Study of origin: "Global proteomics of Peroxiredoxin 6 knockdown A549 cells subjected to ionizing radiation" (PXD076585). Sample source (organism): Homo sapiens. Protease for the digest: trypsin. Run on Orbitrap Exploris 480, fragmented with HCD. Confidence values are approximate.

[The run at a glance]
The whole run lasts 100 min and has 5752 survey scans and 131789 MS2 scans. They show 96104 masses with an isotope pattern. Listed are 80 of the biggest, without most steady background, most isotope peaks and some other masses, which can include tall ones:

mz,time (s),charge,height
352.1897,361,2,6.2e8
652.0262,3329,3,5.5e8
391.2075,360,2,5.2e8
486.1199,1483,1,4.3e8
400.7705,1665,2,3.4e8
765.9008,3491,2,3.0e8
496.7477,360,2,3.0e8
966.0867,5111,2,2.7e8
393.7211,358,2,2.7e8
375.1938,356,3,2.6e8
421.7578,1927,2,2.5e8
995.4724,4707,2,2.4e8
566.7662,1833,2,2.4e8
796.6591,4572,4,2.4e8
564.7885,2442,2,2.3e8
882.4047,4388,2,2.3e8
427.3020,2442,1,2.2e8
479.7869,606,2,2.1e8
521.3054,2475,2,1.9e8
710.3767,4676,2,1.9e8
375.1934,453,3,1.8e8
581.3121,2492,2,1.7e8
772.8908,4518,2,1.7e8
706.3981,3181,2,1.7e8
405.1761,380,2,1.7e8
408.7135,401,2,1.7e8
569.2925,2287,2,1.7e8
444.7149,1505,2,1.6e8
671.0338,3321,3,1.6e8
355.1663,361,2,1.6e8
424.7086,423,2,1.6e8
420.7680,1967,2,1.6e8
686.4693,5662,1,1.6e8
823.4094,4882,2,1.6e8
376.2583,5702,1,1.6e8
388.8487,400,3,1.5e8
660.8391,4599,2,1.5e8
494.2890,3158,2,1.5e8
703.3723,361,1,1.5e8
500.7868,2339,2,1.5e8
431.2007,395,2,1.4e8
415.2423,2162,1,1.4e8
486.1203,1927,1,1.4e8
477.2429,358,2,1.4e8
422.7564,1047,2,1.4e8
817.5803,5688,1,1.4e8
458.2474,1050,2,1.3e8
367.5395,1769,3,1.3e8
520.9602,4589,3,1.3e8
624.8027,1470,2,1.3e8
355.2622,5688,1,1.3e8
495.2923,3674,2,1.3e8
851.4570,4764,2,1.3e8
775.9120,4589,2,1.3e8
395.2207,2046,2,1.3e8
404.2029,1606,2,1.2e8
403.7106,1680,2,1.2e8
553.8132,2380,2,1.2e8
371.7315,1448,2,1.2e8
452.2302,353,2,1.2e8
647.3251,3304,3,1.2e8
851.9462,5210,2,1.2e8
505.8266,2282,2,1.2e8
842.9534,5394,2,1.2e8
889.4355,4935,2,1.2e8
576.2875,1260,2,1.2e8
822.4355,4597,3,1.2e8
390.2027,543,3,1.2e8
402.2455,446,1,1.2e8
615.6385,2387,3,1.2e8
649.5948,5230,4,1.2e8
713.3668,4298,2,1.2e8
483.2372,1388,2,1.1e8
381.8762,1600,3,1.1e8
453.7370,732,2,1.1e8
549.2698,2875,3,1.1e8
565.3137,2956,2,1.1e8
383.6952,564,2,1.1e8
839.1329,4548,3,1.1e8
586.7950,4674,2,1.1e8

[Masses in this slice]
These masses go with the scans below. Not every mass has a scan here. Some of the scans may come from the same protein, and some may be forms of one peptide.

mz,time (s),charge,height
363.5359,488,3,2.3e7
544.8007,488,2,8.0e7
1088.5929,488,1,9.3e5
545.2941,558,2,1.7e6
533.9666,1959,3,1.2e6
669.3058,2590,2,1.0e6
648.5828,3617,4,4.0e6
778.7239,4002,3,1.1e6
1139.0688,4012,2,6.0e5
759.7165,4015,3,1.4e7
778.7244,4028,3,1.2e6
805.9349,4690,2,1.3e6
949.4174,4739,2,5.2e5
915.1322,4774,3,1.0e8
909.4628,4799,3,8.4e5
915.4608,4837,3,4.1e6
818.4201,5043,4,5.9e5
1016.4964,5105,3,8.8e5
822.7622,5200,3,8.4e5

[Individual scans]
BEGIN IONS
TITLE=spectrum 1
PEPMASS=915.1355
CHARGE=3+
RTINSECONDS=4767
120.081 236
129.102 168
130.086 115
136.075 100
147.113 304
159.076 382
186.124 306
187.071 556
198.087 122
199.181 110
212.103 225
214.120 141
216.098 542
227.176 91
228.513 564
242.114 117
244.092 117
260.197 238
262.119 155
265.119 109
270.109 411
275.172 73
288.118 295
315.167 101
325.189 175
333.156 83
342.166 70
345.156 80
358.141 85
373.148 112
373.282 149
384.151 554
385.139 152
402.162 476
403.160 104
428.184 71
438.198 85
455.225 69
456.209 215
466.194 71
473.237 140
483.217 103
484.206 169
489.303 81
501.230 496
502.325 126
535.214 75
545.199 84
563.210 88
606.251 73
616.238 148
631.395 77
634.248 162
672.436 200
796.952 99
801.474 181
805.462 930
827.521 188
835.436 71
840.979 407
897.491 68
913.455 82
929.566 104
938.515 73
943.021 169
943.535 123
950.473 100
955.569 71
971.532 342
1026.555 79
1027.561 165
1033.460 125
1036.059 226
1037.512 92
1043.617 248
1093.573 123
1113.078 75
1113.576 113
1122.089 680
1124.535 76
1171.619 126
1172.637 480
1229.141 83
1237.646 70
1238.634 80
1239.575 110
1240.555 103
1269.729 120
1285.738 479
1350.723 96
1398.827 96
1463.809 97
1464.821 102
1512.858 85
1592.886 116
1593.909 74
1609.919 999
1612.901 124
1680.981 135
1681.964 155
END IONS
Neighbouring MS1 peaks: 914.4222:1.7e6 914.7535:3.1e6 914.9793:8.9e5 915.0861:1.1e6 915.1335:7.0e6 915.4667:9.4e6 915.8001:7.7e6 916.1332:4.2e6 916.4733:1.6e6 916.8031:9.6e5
Leading candidate: DATNVGDEGGFAPNILENKEGLELLK (almost certain)
From: Alpha-enolase (ENO1, P06733)
Identified fragments: 120.081 immonium F, 129.102 y1-18, 130.086 y1-17, 147.113 y1, 159.076 a2, 186.124 int(NV-28), 187.071 b2, 198.087 int(TN-18), 199.181 int(IL-28), 212.103 int(PN), 214.120 int(NV), 216.098 int(TN), 227.176 int(IL), 244.092 int(EN), 260.197 y2, 262.119 int(GGF), 270.109 b3-18, 288.118 b3, 315.167 int(TNV), 325.189 int(PNI), 333.156 int(GGFA), 373.282 y3, 384.151 b4-18, 385.139 b4-17, 402.162 b4, 473.237 a5, 483.217 b5-18, 484.206 b5-17, 501.230 b5, 502.325 y4, 672.436 y6, 796.952 y14-17^2, 801.474 y7, 805.462 y14^2, 840.979 y15^2, 929.566 y8, 943.021 y17^2, 971.532 y18^2, 1036.059 y19^2, 1043.617 y9, 1093.573 y20^2, 1113.078 y21-18^2, 1113.576 y21-17^2, 1122.089 y21^2, 1171.619 y22^2, 1285.738 y11, 1398.827 y12, 1512.858 y13, 1592.886 y14-17, 1609.919 y14

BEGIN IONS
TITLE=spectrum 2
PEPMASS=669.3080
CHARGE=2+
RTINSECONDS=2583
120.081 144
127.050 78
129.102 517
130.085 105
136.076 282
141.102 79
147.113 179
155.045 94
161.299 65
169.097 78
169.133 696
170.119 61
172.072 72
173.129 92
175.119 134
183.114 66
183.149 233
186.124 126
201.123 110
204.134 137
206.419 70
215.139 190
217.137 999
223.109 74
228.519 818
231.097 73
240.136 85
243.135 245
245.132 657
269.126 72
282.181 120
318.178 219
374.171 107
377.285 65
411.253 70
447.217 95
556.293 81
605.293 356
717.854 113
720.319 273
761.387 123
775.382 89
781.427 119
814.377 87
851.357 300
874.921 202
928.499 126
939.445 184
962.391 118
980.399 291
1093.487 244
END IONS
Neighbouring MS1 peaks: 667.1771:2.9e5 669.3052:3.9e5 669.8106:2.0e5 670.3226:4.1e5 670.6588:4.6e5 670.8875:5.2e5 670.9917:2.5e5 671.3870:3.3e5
Leading candidate: LMIEMDGTENK[+57.0215] (less likely) or LMIEMDGTE[+57.0215]NK (less likely)
From: Alpha-enolase (ENO1, P06733), if the peptide is right
Identified fragments (best match): 186.124 y1-18, 204.134 y1, 217.137 a2, 245.132 b2, 318.178 y2, 447.217 y3, 605.293 y5, 720.319 y6, 851.357 y7, 962.391 y8-18, 980.399 y8, 1093.487 y9

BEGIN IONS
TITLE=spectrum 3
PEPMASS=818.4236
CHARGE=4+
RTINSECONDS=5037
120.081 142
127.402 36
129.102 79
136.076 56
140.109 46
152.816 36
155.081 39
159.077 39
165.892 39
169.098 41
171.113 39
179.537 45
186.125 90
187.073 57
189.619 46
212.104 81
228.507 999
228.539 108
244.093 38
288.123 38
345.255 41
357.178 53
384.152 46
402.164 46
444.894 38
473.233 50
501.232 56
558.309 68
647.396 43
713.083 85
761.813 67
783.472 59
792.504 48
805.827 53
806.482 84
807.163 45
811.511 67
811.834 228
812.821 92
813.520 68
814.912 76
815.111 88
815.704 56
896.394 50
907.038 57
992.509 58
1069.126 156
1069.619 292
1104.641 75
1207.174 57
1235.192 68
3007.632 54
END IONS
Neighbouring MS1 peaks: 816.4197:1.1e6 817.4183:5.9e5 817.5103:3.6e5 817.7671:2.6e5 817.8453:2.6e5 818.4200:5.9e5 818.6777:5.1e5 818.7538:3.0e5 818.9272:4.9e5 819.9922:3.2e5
Leading candidate: no reliable match

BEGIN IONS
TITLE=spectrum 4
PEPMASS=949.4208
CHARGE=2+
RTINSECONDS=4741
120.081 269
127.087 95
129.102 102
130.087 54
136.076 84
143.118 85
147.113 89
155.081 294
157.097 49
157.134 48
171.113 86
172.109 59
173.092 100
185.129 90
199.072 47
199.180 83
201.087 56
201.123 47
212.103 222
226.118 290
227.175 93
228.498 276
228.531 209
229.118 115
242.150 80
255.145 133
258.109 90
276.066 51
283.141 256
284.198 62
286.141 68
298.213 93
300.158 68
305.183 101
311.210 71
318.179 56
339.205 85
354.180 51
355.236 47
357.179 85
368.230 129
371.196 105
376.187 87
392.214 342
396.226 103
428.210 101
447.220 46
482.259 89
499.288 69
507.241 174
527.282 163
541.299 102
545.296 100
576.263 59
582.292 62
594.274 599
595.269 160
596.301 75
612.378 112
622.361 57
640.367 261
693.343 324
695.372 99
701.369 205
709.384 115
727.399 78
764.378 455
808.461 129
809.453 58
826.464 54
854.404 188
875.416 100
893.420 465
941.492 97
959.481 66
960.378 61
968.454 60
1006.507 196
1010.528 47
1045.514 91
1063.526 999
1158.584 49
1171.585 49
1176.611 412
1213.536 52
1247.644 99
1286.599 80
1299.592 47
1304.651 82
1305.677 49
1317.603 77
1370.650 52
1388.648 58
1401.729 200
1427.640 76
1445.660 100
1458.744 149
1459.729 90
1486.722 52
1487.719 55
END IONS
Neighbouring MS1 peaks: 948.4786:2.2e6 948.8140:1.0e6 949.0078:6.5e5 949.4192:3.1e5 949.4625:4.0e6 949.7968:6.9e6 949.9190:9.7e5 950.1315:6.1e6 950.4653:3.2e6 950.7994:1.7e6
Leading candidate: IDFYFDENPYFE[+57.0215]NK (less likely)
From: Protein SET (SET, Q01105) (or a close relative), if the peptide is right
Identified fragments: 120.081 immonium F, 129.102 y1-18, 130.087 y1-17, 136.076 immonium Y, 147.113 y1, 201.123 a2, 229.118 b2, 376.187 b3, 447.220 y3, 854.404 y6, 968.454 y7

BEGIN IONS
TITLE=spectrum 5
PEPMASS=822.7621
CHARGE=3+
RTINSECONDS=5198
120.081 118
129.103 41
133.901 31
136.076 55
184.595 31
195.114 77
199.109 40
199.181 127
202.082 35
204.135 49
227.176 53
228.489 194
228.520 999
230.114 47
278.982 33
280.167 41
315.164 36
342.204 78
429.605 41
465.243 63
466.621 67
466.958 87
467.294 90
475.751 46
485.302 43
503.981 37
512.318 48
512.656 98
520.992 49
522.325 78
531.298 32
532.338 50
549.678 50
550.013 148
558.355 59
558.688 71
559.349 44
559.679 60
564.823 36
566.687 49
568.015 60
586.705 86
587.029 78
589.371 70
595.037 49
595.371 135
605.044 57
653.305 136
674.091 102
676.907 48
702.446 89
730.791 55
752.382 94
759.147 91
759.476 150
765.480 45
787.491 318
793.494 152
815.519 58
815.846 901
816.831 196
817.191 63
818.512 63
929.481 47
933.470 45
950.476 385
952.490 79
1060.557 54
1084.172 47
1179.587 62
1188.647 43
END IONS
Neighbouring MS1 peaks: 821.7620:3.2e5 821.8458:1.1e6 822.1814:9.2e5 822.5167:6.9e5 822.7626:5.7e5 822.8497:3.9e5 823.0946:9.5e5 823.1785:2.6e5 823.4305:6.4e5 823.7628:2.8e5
Leading candidate: no confident match

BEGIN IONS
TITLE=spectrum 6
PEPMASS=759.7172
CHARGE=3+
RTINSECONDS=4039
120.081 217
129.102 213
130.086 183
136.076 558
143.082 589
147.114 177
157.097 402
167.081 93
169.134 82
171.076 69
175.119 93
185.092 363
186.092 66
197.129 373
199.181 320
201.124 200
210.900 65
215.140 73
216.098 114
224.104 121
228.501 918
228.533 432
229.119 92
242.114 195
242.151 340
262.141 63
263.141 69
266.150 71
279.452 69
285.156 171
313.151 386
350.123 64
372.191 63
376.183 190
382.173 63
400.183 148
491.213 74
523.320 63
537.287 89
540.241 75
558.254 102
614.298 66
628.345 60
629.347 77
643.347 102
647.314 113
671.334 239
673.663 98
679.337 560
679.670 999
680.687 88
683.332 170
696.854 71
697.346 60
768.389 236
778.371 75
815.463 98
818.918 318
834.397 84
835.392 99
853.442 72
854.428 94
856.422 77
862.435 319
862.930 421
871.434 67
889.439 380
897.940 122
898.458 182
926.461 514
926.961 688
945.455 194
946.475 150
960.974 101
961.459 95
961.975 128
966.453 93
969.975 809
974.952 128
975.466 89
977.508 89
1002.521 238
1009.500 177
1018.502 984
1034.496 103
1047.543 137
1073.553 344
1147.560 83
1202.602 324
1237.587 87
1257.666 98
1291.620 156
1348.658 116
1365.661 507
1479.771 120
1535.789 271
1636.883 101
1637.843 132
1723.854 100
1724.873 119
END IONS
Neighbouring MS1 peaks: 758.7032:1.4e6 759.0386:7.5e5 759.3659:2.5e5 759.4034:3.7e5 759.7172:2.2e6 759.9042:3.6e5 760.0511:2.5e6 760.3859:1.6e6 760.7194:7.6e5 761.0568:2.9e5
Leading candidate: AAVPSGASTGIYEALELRDNDK (almost certain)
From: Alpha-enolase (ENO1, P06733)
Identified fragments: 129.102 y1-18, 130.086 y1-17, 136.076 immonium Y, 143.082 b2, 147.114 y1, 157.097 int(PS-28), 167.081 int(PS-18), 169.134 int(VP-28), 185.092 int(PS), 197.129 int(VP), 216.098 int(SGA), 224.104 int(PSG-18), 242.114 int(PSG), 242.151 b3, 262.141 y2, 313.151 int(PSGA), 372.191 y6-17^2, 376.183 y3, 400.183 int(PSGAS), 491.213 y4, 537.287 y9^2, 647.314 y5, 679.337 y19^3, 679.670 y19^3 13C, 683.332 y11^2, 768.389 y13^2, 818.918 y14^2, 862.435 y15^2, 862.930 y15^2 13C, 871.434 y7-18, 889.439 y7, 897.940 y16^2, 926.461 y17^2, 926.961 y17^2 13C, 960.974 y18-18^2, 961.459 y18-17^2, 969.975 y18^2, 1002.521 y8, 1009.500 y19-18^2, 1018.502 y19^2, 1073.553 y9, 1202.602 y10, 1348.658 y11-17, 1365.661 y11, 1535.789 y13, 1723.854 y15

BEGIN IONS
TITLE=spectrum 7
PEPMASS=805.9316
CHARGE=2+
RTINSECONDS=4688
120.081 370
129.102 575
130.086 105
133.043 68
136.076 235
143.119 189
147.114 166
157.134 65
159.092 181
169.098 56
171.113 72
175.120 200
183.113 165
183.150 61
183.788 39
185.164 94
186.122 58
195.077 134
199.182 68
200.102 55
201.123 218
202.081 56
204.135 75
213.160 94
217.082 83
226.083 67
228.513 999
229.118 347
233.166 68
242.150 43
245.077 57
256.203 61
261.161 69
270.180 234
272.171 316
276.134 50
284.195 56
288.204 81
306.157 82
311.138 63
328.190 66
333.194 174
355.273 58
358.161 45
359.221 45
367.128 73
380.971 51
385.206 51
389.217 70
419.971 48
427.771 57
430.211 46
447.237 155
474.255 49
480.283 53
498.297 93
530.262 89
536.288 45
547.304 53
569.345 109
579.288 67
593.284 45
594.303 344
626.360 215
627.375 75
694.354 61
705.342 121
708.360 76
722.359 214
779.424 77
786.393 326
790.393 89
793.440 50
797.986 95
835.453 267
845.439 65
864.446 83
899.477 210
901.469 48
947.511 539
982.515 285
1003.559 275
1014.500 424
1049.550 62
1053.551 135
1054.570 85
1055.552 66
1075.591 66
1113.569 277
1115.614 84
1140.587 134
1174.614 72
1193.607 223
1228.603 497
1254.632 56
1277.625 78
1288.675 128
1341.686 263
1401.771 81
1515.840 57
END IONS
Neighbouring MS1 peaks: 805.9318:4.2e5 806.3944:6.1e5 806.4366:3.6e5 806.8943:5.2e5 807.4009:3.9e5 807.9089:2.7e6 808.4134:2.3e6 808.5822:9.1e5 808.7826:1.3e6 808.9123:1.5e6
Leading candidate: VGILDVDLC[+57.0215]GPSIPR (almost certain)
From: Cytosolic Fe-S cluster assembly factor NUBP2 (NUBP2, Q9Y5Y2)
Identified fragments: 129.102 a2, 133.043 immonium C(cam), 175.120 y1, 270.180 b3, 272.171 y2, 284.195 int(GIL), 480.283 b5-18, 498.297 b5, 569.345 y5, 626.360 y6, 786.393 y7, 899.477 y8, 1014.500 y9, 1113.569 y10, 1228.603 y11, 1341.686 y12
Further peaks fit a co-eluting peptide: LDENSAFLQFNWK (2+, m/z 806.39): 147.114 y1, 229.118 b2, 333.194 y2, 358.161 b3, 447.237 y3, 594.303 y4, 722.359 y5, 835.453 y6, 982.515 y7, 1053.551 y8, 1140.587 y9, 1254.632 y10

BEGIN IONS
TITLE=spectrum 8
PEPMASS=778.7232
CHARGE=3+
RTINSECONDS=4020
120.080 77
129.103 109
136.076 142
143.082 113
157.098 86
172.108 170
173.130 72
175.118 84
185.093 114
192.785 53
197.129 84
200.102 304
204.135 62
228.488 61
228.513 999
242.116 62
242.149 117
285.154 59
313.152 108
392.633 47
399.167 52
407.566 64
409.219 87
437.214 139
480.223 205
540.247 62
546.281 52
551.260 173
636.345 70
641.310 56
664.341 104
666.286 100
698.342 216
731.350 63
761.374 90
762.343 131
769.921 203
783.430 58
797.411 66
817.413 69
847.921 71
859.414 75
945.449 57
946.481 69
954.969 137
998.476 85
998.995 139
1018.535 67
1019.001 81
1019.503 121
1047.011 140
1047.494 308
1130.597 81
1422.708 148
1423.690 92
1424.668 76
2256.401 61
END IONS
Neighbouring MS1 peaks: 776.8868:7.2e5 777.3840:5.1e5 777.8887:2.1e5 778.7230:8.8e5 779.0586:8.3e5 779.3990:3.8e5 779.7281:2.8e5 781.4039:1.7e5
Leading candidate: AAVPSGASTGIYEALELRD[+57.0215]NDK (less likely) or AAVPSGASTGIYEALELRDND[+57.0215]K (less likely) or AAVPSGASTGIYEALELRDNDK[+57.0215] (less likely)
From: Alpha-enolase (ENO1, P06733), if the peptide is right
Identified fragments (best match): 129.103 y1-18, 136.076 immonium Y, 143.082 b2, 242.149 b3, 409.219 y6^2, 698.342 y19^3, 817.413 y6, 954.969 y17^2, 998.476 y18^2, 1047.011 y19^2, 1130.597 y9, 1422.708 y11

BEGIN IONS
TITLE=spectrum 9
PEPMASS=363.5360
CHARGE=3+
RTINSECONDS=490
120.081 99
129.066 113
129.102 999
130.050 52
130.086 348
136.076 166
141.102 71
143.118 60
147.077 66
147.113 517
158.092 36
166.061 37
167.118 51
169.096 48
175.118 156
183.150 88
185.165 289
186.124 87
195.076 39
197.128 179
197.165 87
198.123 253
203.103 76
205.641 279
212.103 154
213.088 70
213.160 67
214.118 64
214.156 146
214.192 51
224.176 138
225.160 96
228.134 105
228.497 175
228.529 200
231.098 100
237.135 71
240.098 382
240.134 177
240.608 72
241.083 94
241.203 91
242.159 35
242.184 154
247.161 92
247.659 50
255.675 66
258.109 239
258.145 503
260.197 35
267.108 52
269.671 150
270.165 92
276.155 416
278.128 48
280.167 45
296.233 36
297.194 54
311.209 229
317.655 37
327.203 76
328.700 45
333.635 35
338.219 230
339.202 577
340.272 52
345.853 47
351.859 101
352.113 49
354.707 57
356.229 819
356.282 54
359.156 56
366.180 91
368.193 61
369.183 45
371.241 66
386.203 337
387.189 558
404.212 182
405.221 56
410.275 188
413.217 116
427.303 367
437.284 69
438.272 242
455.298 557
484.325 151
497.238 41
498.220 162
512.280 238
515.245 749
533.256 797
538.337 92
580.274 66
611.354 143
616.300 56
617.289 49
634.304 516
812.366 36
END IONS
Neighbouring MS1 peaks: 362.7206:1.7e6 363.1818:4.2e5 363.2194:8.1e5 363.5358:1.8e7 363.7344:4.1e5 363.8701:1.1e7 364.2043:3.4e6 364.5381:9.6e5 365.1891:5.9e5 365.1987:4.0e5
Leading candidate: KLNVTEQEK (almost certain)
From: Alpha-enolase (ENO1, P06733)
Identified fragments: 129.102 y1-18, 130.086 y1-17, 147.113 y1, 186.124 int(NV-28), 203.103 int(TE-28), 213.088 int(TE-18), 214.118 int(NV), 214.192 a2, 224.176 b2-18, 225.160 b2-17, 228.134 int(LN), 231.098 int(TE), 240.098 int(EQ-18), 242.184 b2, 258.109 int(EQ), 258.145 y2-18, 269.671 b5-18^2, 270.165 b5-17^2, 276.155 y2, 317.655 y5^2, 327.203 int(LNV), 338.219 b3-18, 339.202 b3-17, 356.229 b3, 359.156 int(TEQ), 386.203 y3-18, 387.189 y3-17, 404.212 y3, 427.303 a4, 437.284 b4-18, 438.272 b4-17, 455.298 b4, 515.245 y4-18, 533.256 y4, 538.337 b5-18, 634.304 y5

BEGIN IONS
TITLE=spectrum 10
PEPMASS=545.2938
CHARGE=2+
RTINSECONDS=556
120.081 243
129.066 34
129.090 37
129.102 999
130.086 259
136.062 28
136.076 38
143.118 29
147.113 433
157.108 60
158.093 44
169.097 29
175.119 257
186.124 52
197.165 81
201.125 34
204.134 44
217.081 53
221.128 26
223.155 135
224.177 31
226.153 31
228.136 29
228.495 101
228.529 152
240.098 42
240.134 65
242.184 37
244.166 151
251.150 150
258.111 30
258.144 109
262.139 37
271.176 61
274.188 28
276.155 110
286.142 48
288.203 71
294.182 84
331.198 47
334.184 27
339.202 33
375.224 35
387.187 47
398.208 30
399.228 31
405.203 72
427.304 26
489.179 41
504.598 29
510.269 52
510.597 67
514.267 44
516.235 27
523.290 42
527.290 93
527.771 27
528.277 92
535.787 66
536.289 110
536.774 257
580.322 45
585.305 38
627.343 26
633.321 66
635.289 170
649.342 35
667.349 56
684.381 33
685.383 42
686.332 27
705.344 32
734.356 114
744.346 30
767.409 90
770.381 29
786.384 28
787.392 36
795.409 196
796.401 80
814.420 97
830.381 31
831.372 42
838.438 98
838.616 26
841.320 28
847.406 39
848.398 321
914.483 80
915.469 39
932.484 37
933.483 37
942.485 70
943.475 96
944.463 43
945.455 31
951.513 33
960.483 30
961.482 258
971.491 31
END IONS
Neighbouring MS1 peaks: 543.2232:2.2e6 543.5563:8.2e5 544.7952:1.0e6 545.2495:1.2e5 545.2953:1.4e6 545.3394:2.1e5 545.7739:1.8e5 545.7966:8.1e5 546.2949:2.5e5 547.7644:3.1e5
Compared with scan 9, the neutral mass is about 0.99 Da heavier. Recurring here: that scan's b2, y1 and y2. Shifted by that mass: scan 9's y3 to 405.203, y5 to 635.289.
Leading candidate: KLNVTEQ[+0.9840]EK (almost certain)
From: Alpha-enolase (ENO1, P06733)
Identified fragments: 129.102 y1-18, 130.086 y1-17, 147.113 y1, 224.177 b2-18, 242.184 b2, 258.144 y2-18, 276.155 y2, 339.202 b3-17, 387.187 y3-18, 405.203 y3, 489.179 int(TEQ[+0.9840]E), 516.235 y4-18, 536.289 precursor-18^2, 536.774 precursor-17^2, 635.289 y5, 685.383 b6, 734.356 y6, 814.420 b7, 830.381 y7-18, 831.372 y7-17, 848.398 y7, 943.475 b8, 944.463 y8-17, 961.482 y8

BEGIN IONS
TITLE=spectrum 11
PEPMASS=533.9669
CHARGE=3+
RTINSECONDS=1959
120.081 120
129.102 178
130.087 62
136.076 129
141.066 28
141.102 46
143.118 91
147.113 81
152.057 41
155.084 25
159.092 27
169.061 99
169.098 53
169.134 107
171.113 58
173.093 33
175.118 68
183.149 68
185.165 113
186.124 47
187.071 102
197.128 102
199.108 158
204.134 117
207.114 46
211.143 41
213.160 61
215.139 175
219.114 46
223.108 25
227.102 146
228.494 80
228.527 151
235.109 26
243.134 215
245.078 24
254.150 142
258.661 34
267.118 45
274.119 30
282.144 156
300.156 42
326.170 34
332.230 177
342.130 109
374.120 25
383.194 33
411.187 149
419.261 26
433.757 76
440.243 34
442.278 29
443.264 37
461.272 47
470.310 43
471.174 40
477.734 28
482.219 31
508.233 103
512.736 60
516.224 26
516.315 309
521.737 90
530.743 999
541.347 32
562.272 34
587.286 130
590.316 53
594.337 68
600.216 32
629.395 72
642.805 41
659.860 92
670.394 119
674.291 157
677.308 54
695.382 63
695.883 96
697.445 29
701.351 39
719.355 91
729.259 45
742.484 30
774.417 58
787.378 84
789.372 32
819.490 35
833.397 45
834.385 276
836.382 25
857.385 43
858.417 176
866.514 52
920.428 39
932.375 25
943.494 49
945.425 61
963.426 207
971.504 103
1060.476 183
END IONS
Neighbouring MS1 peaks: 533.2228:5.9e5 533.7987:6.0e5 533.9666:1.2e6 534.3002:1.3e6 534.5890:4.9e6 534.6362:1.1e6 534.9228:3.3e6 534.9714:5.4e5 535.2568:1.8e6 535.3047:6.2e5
Leading candidate: RVC[+57.0215]EEIAIIPSK[+57.0215]K (more likely than not)
From: Small ribosomal subunit protein eS17 (RPS17, P08708), if the peptide is right
Identified fragments: 120.081 b2-17^2, 129.102 y1-18, 130.087 y1-17, 147.113 y1, 258.661 y4^2, 332.230 y2, 419.261 y3, 477.734 b8-17^2, 516.315 y4, 629.395 y5, 674.291 b5, 742.484 y6, 787.378 b6, 858.417 b7, 971.504 b8

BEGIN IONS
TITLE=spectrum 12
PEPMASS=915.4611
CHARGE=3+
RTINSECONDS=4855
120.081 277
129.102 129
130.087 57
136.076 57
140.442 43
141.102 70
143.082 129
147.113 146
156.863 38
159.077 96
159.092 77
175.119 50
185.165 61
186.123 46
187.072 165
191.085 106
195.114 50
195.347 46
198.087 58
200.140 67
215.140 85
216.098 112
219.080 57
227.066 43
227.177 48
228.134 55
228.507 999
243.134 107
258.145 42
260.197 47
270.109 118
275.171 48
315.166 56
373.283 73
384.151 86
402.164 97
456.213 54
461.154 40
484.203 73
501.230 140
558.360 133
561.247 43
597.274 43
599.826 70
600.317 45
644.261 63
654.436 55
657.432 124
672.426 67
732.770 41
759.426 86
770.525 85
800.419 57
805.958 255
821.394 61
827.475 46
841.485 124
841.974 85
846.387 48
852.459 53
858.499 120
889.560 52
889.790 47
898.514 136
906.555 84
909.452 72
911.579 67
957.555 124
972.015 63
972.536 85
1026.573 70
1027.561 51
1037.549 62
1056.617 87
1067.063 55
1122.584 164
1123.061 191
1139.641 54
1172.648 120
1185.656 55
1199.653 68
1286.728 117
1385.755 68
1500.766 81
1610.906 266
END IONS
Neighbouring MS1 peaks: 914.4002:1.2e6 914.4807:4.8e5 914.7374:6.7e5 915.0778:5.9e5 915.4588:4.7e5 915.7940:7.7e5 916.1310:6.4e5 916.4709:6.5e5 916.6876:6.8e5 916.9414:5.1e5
Against scan 1, the neutral mass is about 0.98 Da heavier. Recurring here: that scan's b2, b4, b5, y1, y2, y3 and y6. Shifted by that mass, divided by the ion's charge: that scan's y14 to 1610.906, y14^2 to 805.958, y15^2 to 841.485, y18^2 to 972.015, y21^2 to 1122.584.
Leading candidate: DATNVGDEGGFAPN[+0.9840]ILENKEGLELLK (about even) or DATNVGDEGGFAPNILEN[+0.9840]KEGLELLK (less likely)
From: Alpha-enolase (ENO1, P06733), if the peptide is right
Identified fragments (best match): 120.081 immonium F, 129.102 y1-18, 130.087 y1-17, 147.113 y1, 159.077 a2, 187.072 b2, 260.197 y2, 270.109 b3-18, 315.166 int(TNV), 373.283 y3, 384.151 b4-18, 402.164 b4, 484.203 b5-17, 501.230 b5, 672.426 y6, 805.958 y14^2, 841.485 y15^2, 909.452 precursor-18^3, 972.015 y18^2, 1026.573 y9-17, 1027.561 y19-18^2, 1122.584 y21^2, 1172.648 y10, 1610.906 y14

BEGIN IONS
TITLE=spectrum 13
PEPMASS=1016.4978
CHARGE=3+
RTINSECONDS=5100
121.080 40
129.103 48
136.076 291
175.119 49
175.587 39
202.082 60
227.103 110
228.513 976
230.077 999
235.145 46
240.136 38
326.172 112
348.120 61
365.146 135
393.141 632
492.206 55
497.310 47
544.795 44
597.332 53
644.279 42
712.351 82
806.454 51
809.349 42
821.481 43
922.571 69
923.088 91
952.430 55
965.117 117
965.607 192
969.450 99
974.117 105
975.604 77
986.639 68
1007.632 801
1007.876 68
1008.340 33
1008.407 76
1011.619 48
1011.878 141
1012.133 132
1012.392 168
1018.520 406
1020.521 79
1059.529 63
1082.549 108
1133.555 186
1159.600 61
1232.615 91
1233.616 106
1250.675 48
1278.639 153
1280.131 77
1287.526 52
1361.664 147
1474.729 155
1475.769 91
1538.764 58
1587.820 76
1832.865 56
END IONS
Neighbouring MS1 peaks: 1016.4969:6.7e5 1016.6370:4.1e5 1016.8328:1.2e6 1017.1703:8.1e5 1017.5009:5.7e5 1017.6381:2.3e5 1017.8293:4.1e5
Leading candidate: DNYVPEVSALDQEIIEVDPDTKEM[+57.0215]LK (less likely) or DNYVPEVSALDQEIIEVDPDTK[+57.0215]EMLK (less likely) or DNYVPEVSALDQEIIEVDPDTKE[+57.0215]MLK (less likely)
From: Small ribosomal subunit protein eS17 (RPS17, P08708), if the peptide is right
Identified fragments (best match): 129.103 y1-18, 136.076 immonium Y, 202.082 a2, 227.103 int(PE), 230.077 b2, 326.172 int(VPE), 365.146 a3, 393.141 b3, 492.206 b4, 806.454 y6, 1018.520 y8, 1133.555 y9, 1232.615 y10, 1233.616 y10 13C, 1278.639 y22^2, 1361.664 y11, 1474.729 y12, 1587.820 y13

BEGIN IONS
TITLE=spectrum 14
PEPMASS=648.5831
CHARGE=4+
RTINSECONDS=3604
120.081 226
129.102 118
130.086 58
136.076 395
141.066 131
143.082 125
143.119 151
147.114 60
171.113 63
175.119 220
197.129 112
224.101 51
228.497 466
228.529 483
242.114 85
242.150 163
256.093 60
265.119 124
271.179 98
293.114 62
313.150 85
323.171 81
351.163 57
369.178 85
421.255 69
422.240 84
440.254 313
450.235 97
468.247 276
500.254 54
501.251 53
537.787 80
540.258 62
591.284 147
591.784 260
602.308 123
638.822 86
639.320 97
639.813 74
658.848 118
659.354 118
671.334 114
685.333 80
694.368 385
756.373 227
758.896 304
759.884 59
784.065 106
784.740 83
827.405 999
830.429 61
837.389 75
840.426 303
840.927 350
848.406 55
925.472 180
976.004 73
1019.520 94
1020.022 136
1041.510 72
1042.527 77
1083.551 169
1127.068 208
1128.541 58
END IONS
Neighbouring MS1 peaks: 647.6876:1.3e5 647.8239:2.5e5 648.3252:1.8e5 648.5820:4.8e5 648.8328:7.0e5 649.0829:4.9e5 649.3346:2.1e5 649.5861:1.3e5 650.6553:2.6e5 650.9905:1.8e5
Leading candidate: AAVPSGASTGIYEALELRDNDK[+57.0215]TR (less likely) or AAVPSGASTGIYEALELRDND[+57.0215]KTR (less likely) or AAVPSGASTGIYEALELRD[+57.0215]NDKTR (less likely)
From: Alpha-enolase (ENO1, P06733), if the peptide is right
Identified fragments (best match): 136.076 immonium Y, 143.082 b2, 175.119 y1, 242.114 int(PSG), 242.150 b3, 313.150 int(PSGA), 537.787 y8^2, 602.308 y9^2, 658.848 y10^2, 659.354 y10^2 13C, 694.368 y11^2, 758.896 y12^2, 784.065 y21^3, 840.426 y13^2, 840.927 y13^2 13C, 925.472 y15^2, 976.004 y16^2, 1019.520 y17^2, 1020.022 y17^2 13C, 1083.551 y19^2, 1127.068 y20^2

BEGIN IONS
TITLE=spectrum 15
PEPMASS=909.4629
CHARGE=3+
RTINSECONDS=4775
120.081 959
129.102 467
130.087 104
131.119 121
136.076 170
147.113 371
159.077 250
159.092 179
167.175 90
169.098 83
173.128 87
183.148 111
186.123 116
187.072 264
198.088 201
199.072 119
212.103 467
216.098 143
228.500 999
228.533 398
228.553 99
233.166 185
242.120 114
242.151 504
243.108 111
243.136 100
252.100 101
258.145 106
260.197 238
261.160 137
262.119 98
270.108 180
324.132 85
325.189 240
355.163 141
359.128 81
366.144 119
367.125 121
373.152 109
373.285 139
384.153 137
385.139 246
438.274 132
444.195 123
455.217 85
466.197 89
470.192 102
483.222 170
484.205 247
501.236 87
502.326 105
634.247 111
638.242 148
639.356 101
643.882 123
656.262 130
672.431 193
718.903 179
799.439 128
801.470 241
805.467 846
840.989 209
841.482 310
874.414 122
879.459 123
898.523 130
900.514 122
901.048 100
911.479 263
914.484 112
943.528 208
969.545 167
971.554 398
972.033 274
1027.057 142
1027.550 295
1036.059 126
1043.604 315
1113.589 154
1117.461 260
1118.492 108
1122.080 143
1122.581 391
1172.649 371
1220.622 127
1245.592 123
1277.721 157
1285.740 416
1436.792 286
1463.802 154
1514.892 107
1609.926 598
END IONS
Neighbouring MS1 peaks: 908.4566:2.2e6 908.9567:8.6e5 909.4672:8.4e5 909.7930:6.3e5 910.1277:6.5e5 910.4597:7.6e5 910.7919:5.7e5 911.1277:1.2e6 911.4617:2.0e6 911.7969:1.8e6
Leading candidate: DATN[-17.0265]VGDEGGFAPNILENKEGLELLK (about even)
From: Alpha-enolase (ENO1, P06733), if the peptide is right
Identified fragments: 120.081 immonium F, 129.102 y1-18, 130.087 y1-17, 147.113 y1, 159.077 a2, 169.098 int(AP), 187.072 b2, 199.072 int(TN[-17.0265]), 212.103 int(PN), 243.136 int(LE), 258.145 int(KE), 260.197 y2, 262.119 int(GGF), 270.108 b3-18, 325.189 int(PNI), 355.163 int(TN[-17.0265]VG), 367.125 b4-18, 373.285 y3, 385.139 b4, 438.274 int(PNIL), 466.197 b5-18, 484.205 b5, 502.326 y4, 638.242 b7-18, 656.262 b7, 672.431 y6, 801.470 y7, 805.467 y14^2, 840.989 y15^2, 971.554 y18^2, 1027.057 y19-18^2, 1027.550 y19-17^2, 1036.059 y19^2, 1043.604 y9, 1113.589 y21-17^2, 1117.461 b12, 1122.080 y21^2, 1172.649 y10, 1285.740 y11, 1609.926 y14

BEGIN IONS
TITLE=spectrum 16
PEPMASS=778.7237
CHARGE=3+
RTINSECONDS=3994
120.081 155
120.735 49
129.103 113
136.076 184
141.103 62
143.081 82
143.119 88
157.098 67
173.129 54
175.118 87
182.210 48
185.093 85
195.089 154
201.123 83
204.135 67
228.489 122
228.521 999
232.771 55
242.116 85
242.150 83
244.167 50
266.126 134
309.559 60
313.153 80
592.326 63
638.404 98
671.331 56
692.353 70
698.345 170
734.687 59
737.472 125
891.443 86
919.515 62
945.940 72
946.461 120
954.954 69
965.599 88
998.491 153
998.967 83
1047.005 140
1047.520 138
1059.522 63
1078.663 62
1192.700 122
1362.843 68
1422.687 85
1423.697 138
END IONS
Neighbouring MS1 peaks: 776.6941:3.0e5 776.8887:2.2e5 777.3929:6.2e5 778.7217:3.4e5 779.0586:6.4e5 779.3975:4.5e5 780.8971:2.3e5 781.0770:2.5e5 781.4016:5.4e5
Leading candidate: AAVPSGASTGIYEALELRDND[+57.0215]K (less likely) or AAVPSGASTGIYEALELRD[+57.0215]NDK (less likely) or AAVPSGASTGIYEALE[+57.0215]LRDNDK (less likely) or AAVPSGASTGIYEALELRDNDK[+57.0215] (less likely)
From: Alpha-enolase (ENO1, P06733), if the peptide is right
Identified fragments (best match): 129.103 y1-18, 136.076 immonium Y, 143.081 b2, 242.150 b3, 698.345 y19^3, 946.461 y7, 954.954 y17^2, 998.491 y18^2, 1047.005 y19^2, 1059.522 y8, 1422.687 y11, 1423.697 y11 13C

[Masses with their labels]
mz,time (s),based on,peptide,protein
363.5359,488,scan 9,KLNVTEQEK,ENO1
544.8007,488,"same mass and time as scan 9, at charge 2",KLNVTEQEK,ENO1
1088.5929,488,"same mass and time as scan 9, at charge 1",KLNVTEQEK,ENO1
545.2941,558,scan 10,KLNVTEQ[+0.9840]EK,ENO1
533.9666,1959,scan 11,RVC[+57.0215]EEIAIIPSK[+57.0215]K (uncertain),"RPS17, if the peptide is right"
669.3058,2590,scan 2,LMIEMDGTENK[+57.0215] (only a guess),"ENO1, if the peptide is right"
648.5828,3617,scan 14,AAVPSGASTGIYEALELRDNDK[+57.0215]TR (only a guess),"ENO1, if the peptide is right"
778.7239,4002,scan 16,AAVPSGASTGIYEALELRDND[+57.0215]K (only a guess),"ENO1, if the peptide is right"
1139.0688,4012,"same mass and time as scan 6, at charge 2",AAVPSGASTGIYEALELRDNDK,ENO1
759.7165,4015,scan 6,AAVPSGASTGIYEALELRDNDK,ENO1
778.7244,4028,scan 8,AAVPSGASTGIYEALELRD[+57.0215]NDK (only a guess),"ENO1, if the peptide is right"
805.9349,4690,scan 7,VGILDVDLC[+57.0215]GPSIPR,NUBP2
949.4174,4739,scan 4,IDFYFDENPYFE[+57.0215]NK (only a guess),"SET (or a close relative), if the peptide is right"
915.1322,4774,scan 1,DATNVGDEGGFAPNILENKEGLELLK,ENO1
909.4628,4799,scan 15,DATN[-17.0265]VGDEGGFAPNILENKEGLELLK (only a guess),"ENO1, if the peptide is right"
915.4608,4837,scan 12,DATNVGDEGGFAPN[+0.9840]ILENKEGLELLK (uncertain),"ENO1, if the peptide is right"
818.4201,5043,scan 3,unknown,-
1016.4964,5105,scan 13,DNYVPEVSALDQEIIEVDPDTKEM[+57.0215]LK (only a guess),"RPS17, if the peptide is right"
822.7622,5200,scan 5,unknown,-

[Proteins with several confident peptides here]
- Scans 1, 6, 9 and 10: 3 peptides of Alpha-enolase (ENO1, P06733). These scans cover residues 33-54, 81-89 and 203-228 of its 434 residues. Scans 2, 8, 12, 14, 15 and 16 may belong here too.